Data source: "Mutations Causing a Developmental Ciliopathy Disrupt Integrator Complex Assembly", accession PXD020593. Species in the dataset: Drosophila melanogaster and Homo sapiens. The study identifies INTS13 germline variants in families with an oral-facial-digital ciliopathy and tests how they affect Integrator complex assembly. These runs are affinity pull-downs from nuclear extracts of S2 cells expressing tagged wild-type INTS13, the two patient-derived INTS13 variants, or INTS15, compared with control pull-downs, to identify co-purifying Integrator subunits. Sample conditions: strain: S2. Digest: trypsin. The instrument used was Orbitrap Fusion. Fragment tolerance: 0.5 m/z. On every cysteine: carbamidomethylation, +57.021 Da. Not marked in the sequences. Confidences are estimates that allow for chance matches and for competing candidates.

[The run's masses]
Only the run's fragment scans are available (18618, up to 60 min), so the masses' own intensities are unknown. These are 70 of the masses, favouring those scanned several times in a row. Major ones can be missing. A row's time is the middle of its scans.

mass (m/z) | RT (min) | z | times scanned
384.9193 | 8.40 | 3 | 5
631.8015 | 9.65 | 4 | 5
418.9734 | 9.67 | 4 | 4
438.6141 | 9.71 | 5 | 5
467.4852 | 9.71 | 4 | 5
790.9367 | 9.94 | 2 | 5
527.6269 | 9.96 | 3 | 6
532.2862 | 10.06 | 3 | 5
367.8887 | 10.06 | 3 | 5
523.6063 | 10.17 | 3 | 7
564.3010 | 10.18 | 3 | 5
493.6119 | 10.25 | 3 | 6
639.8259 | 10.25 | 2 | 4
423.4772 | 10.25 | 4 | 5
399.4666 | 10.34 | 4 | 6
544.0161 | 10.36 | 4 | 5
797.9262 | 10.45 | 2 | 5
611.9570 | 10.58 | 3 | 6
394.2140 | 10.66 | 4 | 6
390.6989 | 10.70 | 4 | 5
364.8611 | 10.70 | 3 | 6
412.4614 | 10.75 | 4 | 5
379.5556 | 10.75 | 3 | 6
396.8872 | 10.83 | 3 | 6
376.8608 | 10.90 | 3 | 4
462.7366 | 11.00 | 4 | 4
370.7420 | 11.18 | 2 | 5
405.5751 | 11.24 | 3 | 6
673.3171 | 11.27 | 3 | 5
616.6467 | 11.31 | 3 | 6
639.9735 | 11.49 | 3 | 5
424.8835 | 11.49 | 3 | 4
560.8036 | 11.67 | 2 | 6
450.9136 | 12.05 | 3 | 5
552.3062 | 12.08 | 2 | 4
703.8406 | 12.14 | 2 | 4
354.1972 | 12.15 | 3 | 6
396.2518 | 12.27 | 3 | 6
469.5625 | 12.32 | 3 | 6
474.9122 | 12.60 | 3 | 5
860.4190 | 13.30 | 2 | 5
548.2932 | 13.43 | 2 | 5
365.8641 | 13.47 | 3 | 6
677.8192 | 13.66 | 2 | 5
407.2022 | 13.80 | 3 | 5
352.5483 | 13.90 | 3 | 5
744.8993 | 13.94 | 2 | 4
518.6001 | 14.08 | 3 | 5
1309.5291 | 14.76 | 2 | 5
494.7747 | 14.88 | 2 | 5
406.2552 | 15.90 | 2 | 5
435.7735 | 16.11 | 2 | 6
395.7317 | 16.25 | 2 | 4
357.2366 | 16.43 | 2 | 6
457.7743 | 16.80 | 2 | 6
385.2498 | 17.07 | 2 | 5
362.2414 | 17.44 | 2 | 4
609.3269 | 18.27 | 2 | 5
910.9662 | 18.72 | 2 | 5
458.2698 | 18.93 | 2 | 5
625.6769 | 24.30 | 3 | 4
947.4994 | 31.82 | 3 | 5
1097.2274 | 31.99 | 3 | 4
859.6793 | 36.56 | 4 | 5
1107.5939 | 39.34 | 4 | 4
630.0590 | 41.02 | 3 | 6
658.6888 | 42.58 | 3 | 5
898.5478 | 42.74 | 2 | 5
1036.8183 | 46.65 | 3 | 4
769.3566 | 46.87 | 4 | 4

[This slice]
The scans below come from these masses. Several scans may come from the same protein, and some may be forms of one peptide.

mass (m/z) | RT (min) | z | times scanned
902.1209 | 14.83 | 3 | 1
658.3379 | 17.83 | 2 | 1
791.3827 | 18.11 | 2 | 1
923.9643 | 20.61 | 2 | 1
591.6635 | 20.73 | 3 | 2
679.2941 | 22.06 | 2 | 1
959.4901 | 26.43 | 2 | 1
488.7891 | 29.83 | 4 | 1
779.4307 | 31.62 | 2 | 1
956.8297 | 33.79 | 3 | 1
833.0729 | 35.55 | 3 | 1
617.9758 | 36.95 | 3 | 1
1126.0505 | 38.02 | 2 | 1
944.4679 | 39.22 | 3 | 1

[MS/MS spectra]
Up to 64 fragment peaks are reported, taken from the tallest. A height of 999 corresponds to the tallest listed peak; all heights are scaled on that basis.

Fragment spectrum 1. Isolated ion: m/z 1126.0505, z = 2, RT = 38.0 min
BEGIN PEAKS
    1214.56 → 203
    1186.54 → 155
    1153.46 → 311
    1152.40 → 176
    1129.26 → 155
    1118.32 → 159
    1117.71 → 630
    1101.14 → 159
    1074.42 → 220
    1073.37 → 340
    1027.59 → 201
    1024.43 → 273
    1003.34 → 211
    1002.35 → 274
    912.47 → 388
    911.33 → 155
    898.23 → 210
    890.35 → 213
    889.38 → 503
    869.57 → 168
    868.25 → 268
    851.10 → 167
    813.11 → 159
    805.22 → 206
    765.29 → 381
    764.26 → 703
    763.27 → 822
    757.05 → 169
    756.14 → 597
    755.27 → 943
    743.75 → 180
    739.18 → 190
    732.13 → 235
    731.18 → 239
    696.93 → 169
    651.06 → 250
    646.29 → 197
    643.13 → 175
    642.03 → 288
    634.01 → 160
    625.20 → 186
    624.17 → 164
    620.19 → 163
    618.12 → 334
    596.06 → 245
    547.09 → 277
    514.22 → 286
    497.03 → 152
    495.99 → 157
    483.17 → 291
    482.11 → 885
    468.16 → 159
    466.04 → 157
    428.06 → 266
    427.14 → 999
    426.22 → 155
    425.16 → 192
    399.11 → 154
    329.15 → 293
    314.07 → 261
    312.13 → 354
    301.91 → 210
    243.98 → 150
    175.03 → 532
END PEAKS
Match: ADDYEGLSVDLAISALAGPMSR [very high]
Source protein: Ankyrin repeat and LEM domain-containing protein 2 homolog (Ankle2, Q8MQX9)
Peak identities: 175.03 -> y1, 547.09 -> y5, 618.12 -> y6, 731.18 -> y7, 889.38 -> y9, 1002.35 -> y10, 1073.37 -> y11, 1186.54 -> y12, 301.91 -> b3, 651.06 -> b6, 851.10 -> b8, 243.98 -> y2-H2O, 1117.71 -> prec-NH3++, 890.35 -> y9 isotope, 1003.34 -> y10 isotope, 1074.42 -> y11 isotope

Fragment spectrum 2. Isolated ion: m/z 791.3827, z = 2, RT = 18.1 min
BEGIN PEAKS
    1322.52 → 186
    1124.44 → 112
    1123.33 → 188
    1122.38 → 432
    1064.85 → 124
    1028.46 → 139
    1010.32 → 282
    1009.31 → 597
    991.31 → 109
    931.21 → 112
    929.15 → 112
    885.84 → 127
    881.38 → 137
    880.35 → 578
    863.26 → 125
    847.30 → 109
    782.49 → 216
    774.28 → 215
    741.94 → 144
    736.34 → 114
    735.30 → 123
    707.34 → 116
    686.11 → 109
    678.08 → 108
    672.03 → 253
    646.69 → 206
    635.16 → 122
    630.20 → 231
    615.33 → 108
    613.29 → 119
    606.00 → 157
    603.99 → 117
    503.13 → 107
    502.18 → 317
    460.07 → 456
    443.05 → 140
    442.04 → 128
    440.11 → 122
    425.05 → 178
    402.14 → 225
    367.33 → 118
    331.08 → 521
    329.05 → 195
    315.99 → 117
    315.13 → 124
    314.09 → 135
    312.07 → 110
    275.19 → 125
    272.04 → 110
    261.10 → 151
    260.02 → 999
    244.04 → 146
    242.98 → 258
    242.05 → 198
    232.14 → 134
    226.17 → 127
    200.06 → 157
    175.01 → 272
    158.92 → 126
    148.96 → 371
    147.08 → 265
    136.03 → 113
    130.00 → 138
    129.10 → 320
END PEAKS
Match: MQAEIESYQNLQK [very high]
Source protein: Probable prefoldin subunit 6 (Pfdn6, Q9VW56)
Peak identities: 147.08 -> y1, 275.19 -> y2, 502.18 -> y4, 630.20 -> y5, 880.35 -> y7, 1009.31 -> y8, 1122.38 -> y9, 1322.52 -> y11, 260.02 -> b2, 331.08 -> b3, 460.07 -> b4, 242.05 -> b2-H2O, 242.98 -> b2-NH3, 314.09 -> b3-NH3, 442.04 -> b4-H2O, 443.05 -> b4-NH3, 232.14 -> a2, 129.10 -> y1-H2O or y2-H2O++, 782.49 -> prec-H2O++, 136.03 -> immonium Y, 503.13 -> y4 isotope, 881.38 -> y7 isotope, 1010.32 -> y8 isotope, 1123.33 -> y9 isotope

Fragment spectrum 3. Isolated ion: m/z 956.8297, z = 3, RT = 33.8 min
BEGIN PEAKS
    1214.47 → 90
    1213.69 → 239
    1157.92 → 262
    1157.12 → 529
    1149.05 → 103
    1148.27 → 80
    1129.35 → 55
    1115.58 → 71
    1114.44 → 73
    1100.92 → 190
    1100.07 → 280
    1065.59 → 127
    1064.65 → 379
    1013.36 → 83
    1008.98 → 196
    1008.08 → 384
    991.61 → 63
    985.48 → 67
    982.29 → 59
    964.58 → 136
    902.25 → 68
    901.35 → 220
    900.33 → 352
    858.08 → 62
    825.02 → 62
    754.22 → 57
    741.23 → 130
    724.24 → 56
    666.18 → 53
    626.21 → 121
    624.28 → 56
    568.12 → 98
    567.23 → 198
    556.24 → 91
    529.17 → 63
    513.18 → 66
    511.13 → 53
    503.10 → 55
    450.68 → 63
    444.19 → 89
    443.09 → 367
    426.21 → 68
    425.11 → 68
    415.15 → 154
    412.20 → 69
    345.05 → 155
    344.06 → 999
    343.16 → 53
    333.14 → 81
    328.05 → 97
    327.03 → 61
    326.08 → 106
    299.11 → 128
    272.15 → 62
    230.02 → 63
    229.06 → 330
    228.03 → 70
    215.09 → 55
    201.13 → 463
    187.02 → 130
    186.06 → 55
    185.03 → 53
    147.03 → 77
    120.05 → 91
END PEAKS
Match: DLDVLNALSNVDIDKETLPHVYAWK [very high]
Source protein: Ankyrin repeat and LEM domain-containing protein 2 homolog (Ankle2, Q8MQX9)
Peak identities: 147.03 -> y1, 333.14 -> y2, 567.23 -> y4, 666.18 -> y5, 900.33 -> y7, 450.68 -> y7++, 1013.36 -> y8, 1114.44 -> y9, 858.08 -> y14++, 964.58 -> y16++, 1008.08 -> y17++, 1064.65 -> y18++, 1100.07 -> y19++, 1157.12 -> y20++, 1213.69 -> y21++, 229.06 -> b2, 344.06 -> b3, 443.09 -> b4, 556.24 -> b5, 741.23 -> b7, 326.08 -> b3-H2O, 425.11 -> b4-H2O, 724.24 -> b7-NH3, 626.21 -> b12-H2O++, 201.13 -> a2, 415.15 -> a4, 444.19 -> b4 isotope, 568.12 -> y4 isotope, 901.35 -> y7 isotope

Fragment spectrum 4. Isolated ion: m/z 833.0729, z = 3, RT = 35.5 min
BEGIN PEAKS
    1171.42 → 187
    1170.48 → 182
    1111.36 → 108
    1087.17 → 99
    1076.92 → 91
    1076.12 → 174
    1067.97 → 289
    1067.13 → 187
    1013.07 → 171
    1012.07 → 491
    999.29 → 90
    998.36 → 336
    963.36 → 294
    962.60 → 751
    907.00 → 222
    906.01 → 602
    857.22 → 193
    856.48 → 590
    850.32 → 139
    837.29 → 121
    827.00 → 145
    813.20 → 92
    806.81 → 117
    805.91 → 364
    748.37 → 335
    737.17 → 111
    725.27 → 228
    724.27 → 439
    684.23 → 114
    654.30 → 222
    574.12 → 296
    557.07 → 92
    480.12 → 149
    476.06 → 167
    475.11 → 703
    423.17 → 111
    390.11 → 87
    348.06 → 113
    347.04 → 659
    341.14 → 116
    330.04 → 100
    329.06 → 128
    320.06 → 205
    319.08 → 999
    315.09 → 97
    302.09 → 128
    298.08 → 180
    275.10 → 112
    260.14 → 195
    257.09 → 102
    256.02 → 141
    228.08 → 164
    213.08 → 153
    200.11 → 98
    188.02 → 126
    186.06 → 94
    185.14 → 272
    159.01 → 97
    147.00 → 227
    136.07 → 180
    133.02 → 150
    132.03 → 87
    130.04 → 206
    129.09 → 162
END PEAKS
Match: CWQVIVTNGMHGFELPFGYLK at M+1 [high]
Source protein: Integrator complex subunit 6 (IntS6, Q9W485)
Peak identities: 147.00 -> y1, 260.14 -> y2, 423.17 -> y3, 480.12 -> y4, 724.27 -> y6, 837.29 -> y7, 1170.48 -> y10, 654.30 -> y11++, 748.37 -> y13++, 347.04 -> b2, 475.11 -> b3, 574.12 -> b4, 130.04 -> y1-NH3, 329.06 -> b2-H2O, 1171.42 -> b10-H2O, 133.02 -> a1, 319.08 -> a2, 827.00 -> prec-H2O+++, 136.07 -> immonium Y, 159.01 -> immonium W, 476.06 -> b3 isotope, 725.27 -> y6 isotope

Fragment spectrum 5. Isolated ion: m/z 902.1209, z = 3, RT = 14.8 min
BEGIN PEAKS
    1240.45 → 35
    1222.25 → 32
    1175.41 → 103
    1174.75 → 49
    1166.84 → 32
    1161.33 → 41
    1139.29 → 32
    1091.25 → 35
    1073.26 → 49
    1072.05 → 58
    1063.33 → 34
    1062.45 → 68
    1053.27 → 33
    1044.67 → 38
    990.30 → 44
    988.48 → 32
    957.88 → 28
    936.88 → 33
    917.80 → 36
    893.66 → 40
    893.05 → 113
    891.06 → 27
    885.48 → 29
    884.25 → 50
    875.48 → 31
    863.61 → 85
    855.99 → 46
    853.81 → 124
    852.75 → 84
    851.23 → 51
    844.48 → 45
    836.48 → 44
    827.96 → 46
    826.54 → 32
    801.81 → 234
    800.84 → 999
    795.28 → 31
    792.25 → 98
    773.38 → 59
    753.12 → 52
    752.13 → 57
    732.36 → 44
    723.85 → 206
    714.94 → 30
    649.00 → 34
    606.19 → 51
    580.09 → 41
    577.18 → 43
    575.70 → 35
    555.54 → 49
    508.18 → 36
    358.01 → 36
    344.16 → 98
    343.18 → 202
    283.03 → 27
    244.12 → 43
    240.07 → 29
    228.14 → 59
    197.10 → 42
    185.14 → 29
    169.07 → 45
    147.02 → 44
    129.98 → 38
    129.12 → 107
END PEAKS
Match: VQKPEPWYSGTSSSHNSQPLLHPK [high]
Source protein: Ankyrin repeat and LEM domain-containing protein 2 homolog (Ankle2, Q8MQX9)
Peak identities: 147.02 -> y1, 244.12 -> y2, 1175.41 -> y21++, 228.14 -> b2, 836.48 -> b15++, 893.66 -> b16++, 936.88 -> b17++, 853.81 -> b23+++, 129.12 -> y1-H2O

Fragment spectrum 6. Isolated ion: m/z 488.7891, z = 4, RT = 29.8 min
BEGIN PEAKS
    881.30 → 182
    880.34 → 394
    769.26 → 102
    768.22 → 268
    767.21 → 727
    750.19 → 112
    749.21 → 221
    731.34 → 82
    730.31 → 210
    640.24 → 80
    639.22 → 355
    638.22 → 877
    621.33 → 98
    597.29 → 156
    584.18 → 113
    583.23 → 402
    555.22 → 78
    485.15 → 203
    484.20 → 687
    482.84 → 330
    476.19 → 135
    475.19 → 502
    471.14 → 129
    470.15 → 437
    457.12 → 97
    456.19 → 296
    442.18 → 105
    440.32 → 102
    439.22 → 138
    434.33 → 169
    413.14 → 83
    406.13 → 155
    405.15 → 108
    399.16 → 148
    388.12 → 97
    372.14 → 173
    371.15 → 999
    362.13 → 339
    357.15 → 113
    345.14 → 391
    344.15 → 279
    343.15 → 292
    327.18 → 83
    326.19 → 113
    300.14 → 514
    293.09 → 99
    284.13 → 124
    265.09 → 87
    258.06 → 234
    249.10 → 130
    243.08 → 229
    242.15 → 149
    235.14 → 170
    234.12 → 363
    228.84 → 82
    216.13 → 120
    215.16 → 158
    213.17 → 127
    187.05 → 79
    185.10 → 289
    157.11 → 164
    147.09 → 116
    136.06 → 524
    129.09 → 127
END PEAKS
Match: KLELLLYDPHFVPVLR [very high]
Source protein: Ankyrin repeat and LEM domain-containing protein 2 homolog (Ankle2, Q8MQX9)
Peak identities: 583.23 -> y5, 730.31 -> y6, 434.33 -> y7++, 482.84 -> y8++, 242.15 -> b2, 371.15 -> b3, 597.29 -> b5, 555.22 -> b14+++, 343.15 -> a3, 456.19 -> a4, 484.20 -> y4 or b4, 136.06 -> immonium Y, 372.14 -> b3 isotope, 584.18 -> y5 isotope, 731.34 -> y6 isotope

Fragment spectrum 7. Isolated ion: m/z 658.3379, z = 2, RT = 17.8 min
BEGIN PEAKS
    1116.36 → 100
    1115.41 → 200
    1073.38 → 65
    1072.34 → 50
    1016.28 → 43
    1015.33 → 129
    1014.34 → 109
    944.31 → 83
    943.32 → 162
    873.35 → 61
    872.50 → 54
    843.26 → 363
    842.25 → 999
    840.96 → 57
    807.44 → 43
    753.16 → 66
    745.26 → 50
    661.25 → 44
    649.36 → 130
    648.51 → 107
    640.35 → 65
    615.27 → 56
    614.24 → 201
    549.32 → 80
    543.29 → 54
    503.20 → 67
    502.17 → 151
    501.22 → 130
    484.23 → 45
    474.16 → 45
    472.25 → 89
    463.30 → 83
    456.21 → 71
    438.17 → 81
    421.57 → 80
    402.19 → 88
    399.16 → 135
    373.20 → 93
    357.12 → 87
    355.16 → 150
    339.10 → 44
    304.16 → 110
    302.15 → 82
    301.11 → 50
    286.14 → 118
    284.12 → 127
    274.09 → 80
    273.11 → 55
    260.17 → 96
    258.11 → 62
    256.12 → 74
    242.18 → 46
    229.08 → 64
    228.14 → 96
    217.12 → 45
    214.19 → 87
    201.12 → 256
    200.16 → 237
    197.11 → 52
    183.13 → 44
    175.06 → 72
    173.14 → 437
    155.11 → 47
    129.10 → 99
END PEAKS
Match: TVTATPMPDNLR [very high]
Source protein: LP16188p (Rpt4-RA, C1C3F8)
Peak identities: 175.06 -> y1, 402.19 -> y3, 614.24 -> y5, 745.26 -> y6, 842.25 -> y7, 421.57 -> y7++, 943.32 -> y8, 472.25 -> y8++, 1014.34 -> y9, 1115.41 -> y10, 201.12 -> b2, 302.15 -> b3, 474.16 -> b5, 463.30 -> y8-H2O++, 183.13 -> b2-H2O, 284.12 -> b3-H2O, 355.16 -> b4-H2O, 456.21 -> b5-H2O, 173.14 -> a2, 274.09 -> a3, 373.20 -> b4 or y6++, 649.36 -> prec-H2O++, 615.27 -> y5 isotope, 843.26 -> y7 isotope, 944.31 -> y8 isotope, 1116.36 -> y10 isotope

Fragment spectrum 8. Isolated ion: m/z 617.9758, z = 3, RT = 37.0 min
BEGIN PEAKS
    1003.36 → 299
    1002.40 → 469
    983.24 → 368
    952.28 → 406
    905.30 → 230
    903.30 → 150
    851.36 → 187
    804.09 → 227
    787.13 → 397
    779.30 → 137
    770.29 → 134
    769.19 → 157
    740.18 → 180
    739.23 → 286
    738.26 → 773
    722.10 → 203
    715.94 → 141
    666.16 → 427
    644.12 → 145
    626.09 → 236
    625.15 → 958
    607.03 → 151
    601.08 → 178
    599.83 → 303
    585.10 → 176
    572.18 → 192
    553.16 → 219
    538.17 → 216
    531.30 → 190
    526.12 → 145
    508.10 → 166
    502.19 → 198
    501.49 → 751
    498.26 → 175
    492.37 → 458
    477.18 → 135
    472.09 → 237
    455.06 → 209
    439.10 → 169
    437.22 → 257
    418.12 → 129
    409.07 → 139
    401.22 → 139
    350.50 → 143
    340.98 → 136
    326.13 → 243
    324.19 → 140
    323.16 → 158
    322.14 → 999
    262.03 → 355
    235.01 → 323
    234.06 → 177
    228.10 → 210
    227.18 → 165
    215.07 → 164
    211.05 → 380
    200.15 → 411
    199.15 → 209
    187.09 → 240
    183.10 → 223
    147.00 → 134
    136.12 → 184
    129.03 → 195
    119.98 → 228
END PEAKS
Match: NM[+15.9949]PLEDAITLISTDFR [very high]
Source protein: HL05936p (Neos, Q7KLX0)
Peak identities: 322.14 -> y2, 437.22 -> y3, 538.17 -> y4, 625.15 -> y5, 738.26 -> y6, 851.36 -> y7, 952.28 -> y8, 477.18 -> y8++, 262.03 -> b2, 472.09 -> b4, 601.08 -> b5, 787.13 -> b7, 501.49 -> b9++, 340.98 -> b3-H2O, 455.06 -> b4-NH3, 769.19 -> b7-H2O, 492.37 -> b9-H2O++, 234.06 -> a2, 119.98 -> immonium F, 626.09 -> y5 isotope, 739.23 -> y6 isotope

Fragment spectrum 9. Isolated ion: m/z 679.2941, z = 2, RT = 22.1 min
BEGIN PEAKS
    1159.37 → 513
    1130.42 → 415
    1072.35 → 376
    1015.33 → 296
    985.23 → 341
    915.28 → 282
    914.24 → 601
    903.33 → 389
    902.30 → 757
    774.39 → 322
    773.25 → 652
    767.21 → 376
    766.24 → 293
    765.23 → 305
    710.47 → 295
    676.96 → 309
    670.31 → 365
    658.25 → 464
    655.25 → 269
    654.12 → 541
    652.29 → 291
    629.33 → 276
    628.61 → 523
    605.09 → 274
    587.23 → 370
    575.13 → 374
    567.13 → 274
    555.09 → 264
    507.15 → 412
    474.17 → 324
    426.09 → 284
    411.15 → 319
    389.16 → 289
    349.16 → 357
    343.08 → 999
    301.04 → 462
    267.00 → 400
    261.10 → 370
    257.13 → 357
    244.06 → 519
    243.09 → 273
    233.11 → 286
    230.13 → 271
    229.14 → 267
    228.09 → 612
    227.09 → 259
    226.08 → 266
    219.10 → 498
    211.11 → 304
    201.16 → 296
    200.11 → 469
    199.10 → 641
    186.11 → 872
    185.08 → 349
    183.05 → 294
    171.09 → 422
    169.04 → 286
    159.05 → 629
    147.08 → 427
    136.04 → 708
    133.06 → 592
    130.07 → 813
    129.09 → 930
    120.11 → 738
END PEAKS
Match: QGYSPSYWAGQN [very high]
Source protein: Isoform A of Protein lingerer (lig, Q86S05-2) (or a close relative)
Peak identities: 133.06 -> y1, 261.10 -> y2, 389.16 -> y4, 575.13 -> y5, 186.11 -> b2, 349.16 -> b3, 243.09 -> y2-H2O, 169.04 -> b2-NH3, 670.31 -> prec-H2O++, 136.04 -> immonium Y, 159.05 -> immonium W

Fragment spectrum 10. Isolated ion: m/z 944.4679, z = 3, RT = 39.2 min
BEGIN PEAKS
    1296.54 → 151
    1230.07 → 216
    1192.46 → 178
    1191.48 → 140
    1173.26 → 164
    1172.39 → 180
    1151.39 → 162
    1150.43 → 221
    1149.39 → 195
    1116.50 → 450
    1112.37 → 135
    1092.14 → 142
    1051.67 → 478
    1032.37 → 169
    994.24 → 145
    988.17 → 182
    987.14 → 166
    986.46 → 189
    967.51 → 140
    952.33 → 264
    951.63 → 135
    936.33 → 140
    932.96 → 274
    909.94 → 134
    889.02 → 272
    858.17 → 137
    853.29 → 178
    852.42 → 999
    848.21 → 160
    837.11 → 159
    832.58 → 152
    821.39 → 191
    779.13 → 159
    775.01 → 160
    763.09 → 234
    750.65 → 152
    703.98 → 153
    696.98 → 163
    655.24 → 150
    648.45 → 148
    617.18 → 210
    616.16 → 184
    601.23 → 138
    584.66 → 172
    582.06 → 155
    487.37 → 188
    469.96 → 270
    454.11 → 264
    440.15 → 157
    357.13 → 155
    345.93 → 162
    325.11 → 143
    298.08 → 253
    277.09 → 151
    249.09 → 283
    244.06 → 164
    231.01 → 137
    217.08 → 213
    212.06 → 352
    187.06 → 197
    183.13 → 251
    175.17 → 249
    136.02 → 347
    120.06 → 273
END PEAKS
Match: EFPNLEQAESYVQFGFESIEALKR [very high]
Source protein: Ankyrin repeat and LEM domain-containing protein 2 homolog (Ankle2, Q8MQX9)
Peak identities: 175.17 -> y1, 487.37 -> y4, 1296.54 -> y11, 952.33 -> y16++, 1051.67 -> y18++, 1116.50 -> y19++, 1230.07 -> y21++, 852.42 -> y22+++, 277.09 -> b2, 601.23 -> b5, 249.09 -> a2, 120.06 -> immonium F, 136.02 -> immonium Y

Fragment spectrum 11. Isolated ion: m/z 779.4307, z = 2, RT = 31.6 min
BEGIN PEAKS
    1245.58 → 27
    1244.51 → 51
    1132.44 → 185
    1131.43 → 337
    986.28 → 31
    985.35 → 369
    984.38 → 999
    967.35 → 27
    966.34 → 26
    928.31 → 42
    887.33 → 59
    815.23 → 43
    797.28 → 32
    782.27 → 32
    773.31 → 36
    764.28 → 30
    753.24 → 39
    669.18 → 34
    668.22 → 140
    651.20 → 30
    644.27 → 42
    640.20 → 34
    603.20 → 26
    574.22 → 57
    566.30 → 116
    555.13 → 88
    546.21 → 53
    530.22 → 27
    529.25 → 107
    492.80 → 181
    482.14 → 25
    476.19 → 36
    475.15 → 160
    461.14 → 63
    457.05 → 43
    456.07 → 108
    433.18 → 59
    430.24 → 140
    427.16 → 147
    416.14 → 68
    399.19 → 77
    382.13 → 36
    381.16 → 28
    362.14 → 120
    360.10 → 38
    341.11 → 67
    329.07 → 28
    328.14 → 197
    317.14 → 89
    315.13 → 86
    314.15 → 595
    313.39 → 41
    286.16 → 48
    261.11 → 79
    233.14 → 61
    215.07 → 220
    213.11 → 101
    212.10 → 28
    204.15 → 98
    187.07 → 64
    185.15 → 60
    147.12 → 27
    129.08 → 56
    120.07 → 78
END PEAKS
Match: VDVLFPNEDVLLGK [very high]
Source protein: HL05936p (Neos, Q7KLX0)
Peak identities: 147.12 -> y1, 204.15 -> y2, 317.14 -> y3, 430.24 -> y4, 529.25 -> y5, 644.27 -> y6, 773.31 -> y7, 887.33 -> y8, 984.38 -> y9, 492.80 -> y9++, 1131.43 -> y10, 566.30 -> y10++, 215.07 -> b2, 314.15 -> b3, 427.16 -> b4, 574.22 -> b5, 129.08 -> y1-H2O, 967.35 -> y9-NH3, 286.16 -> a3, 399.19 -> a4, 546.21 -> a5, 120.07 -> immonium F, 530.22 -> y5 isotope, 985.35 -> y9 isotope, 1132.44 -> y10 isotope

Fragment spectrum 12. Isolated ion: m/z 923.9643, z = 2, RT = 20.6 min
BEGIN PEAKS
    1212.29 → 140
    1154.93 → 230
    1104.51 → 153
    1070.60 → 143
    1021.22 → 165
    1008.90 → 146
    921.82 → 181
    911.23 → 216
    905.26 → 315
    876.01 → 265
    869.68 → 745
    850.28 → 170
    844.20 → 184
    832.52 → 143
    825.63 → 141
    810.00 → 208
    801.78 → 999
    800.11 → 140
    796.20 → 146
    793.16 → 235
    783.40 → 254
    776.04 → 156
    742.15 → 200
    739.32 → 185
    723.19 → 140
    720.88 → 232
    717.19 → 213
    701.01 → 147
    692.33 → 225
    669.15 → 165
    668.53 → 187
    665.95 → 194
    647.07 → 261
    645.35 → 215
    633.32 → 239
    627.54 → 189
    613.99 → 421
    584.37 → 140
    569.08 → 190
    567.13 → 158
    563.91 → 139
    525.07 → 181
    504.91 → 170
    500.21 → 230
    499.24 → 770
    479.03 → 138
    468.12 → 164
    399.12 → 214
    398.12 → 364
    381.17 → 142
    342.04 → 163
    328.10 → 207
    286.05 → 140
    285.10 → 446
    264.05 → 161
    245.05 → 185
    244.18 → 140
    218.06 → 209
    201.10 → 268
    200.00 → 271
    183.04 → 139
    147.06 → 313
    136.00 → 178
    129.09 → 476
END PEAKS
Match: [+42.0106]-SDPGSAGYNITKDPALAK [very high]
Source protein: HL05936p (Neos, Q7KLX0)
Peak identities: 147.06 -> y1, 218.06 -> y2, 499.24 -> y5, 1070.60 -> y10, 801.78 -> y16++, 245.05 -> b2, 342.04 -> b3, 399.12 -> b4, 613.99 -> b7, 129.09 -> y1-H2O, 468.12 -> b5-H2O, 136.00 -> immonium Y, 500.21 -> y5 isotope

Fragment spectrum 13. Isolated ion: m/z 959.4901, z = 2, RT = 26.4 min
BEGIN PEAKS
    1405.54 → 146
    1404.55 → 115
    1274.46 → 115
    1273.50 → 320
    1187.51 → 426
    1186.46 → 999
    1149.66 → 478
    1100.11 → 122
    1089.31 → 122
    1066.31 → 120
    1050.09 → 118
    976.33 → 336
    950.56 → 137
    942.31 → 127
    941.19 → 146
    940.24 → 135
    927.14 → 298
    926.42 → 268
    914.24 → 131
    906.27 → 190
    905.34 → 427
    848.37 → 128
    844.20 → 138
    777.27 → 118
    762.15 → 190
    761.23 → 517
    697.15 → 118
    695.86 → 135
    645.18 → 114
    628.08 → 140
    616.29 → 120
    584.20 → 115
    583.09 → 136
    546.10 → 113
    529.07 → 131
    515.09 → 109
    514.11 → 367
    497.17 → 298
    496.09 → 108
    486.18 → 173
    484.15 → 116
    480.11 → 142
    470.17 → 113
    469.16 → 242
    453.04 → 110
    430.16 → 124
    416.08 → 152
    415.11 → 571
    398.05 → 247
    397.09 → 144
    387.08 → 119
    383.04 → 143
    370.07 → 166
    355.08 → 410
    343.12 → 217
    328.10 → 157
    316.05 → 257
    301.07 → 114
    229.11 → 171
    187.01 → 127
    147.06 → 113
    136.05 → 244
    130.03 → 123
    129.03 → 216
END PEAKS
Match: VSNNVMSPLAGSPFSSPVK [very high]
Source protein: Ankyrin repeat and LEM domain-containing protein 2 homolog (Ankle2, Q8MQX9)
Peak identities: 147.06 -> y1, 343.12 -> y3, 430.16 -> y4, 761.23 -> y7, 848.37 -> y8, 905.34 -> y9, 453.04 -> y9++, 976.33 -> y10, 1089.31 -> y11, 1186.46 -> y12, 1273.50 -> y13, 1404.55 -> y14, 187.01 -> b2, 301.07 -> b3, 415.11 -> b4, 514.11 -> b5, 645.18 -> b6, 129.03 -> y1-H2O, 397.09 -> b4-H2O, 398.05 -> b4-NH3, 496.09 -> b5-H2O, 497.17 -> b5-NH3, 628.08 -> b6-NH3, 387.08 -> a4, 486.18 -> a5, 950.56 -> prec-H2O++, 416.08 -> b4 isotope, 515.09 -> b5 isotope, 762.15 -> y7 isotope, 906.27 -> y9 isotope, 1187.51 -> y12 isotope, 1274.46 -> y13 isotope

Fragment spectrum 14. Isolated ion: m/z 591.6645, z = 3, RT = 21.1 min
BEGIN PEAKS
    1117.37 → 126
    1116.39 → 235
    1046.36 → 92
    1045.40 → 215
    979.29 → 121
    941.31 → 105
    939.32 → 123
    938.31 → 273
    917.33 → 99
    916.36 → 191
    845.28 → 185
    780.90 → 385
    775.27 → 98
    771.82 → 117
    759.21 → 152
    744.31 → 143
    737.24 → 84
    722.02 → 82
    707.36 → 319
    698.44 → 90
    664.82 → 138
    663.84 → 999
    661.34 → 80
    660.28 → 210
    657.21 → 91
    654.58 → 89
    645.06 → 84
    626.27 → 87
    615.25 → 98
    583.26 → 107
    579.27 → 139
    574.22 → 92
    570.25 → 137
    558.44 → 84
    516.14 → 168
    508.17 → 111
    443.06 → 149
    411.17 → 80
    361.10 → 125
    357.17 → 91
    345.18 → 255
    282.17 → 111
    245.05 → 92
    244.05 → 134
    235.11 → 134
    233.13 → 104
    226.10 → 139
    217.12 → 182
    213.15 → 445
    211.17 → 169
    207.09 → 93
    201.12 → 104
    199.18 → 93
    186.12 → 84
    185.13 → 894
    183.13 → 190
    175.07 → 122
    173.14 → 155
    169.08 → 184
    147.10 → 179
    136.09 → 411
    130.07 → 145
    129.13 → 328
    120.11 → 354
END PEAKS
Match: VLFSPLAEATSSPKPTK [very high]
Source protein: Ankyrin repeat and LEM domain-containing protein 2 homolog (Ankle2, Q8MQX9)
Peak identities: 147.10 -> y1, 345.18 -> y3, 173.14 -> y3++, 570.25 -> y5, 744.31 -> y7, 845.28 -> y8, 916.36 -> y9, 1045.40 -> y10, 615.25 -> y12++, 663.84 -> y13++, 443.06 -> y13+++, 707.36 -> y14++, 780.90 -> y15++, 213.15 -> b2, 129.13 -> y1-H2O, 185.13 -> a2, 657.21 -> y6 or b6, 1116.39 -> y11 or b11, 120.11 -> immonium F, 917.33 -> y9 isotope, 1046.36 -> y10 isotope

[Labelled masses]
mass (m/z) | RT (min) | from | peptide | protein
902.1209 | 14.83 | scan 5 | VQKPEPWYSGTSSSHNSQPLLHPK | Ankle2
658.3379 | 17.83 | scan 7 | TVTATPMPDNLR | Rpt4-RA
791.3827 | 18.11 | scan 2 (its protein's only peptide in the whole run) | MQAEIESYQNLQK | Pfdn6 (rests on one peptide)
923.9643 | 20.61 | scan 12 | [+42.0106]-SDPGSAGYNITKDPALAK | Neos
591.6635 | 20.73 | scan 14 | VLFSPLAEATSSPKPTK | Ankle2
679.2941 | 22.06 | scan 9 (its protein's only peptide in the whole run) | QGYSPSYWAGQN | lig (or a close relative) (rests on one peptide)
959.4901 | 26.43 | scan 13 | VSNNVMSPLAGSPFSSPVK | Ankle2
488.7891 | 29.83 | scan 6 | KLELLLYDPHFVPVLR | Ankle2
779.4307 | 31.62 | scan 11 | VDVLFPNEDVLLGK | Neos
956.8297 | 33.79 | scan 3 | DLDVLNALSNVDIDKETLPHVYAWK | Ankle2
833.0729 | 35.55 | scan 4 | CWQVIVTNGMHGFELPFGYLK at M+1 | IntS6
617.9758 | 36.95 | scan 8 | NM[+15.9949]PLEDAITLISTDFR | Neos
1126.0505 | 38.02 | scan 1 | ADDYEGLSVDLAISALAGPMSR | Ankle2
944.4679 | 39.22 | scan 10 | EFPNLEQAESYVQFGFESIEALKR | Ankle2

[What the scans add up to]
- Scans 1, 3, 5, 6, 10, 13 and 14: 7 peptides of Ankyrin repeat and LEM domain-containing protein 2 homolog (Ankle2, Q8MQX9). These scans cover residues 106-129, 393-408, 434-455, 471-489, 513-529, 1002-1026 and 1048-1071 of its 1174 residues.
- Scans 8, 11 and 12: 3 peptides of HL05936p (Neos, Q7KLX0). These scans cover residues 14-31, 170-183 and 223-238 of its 383 residues.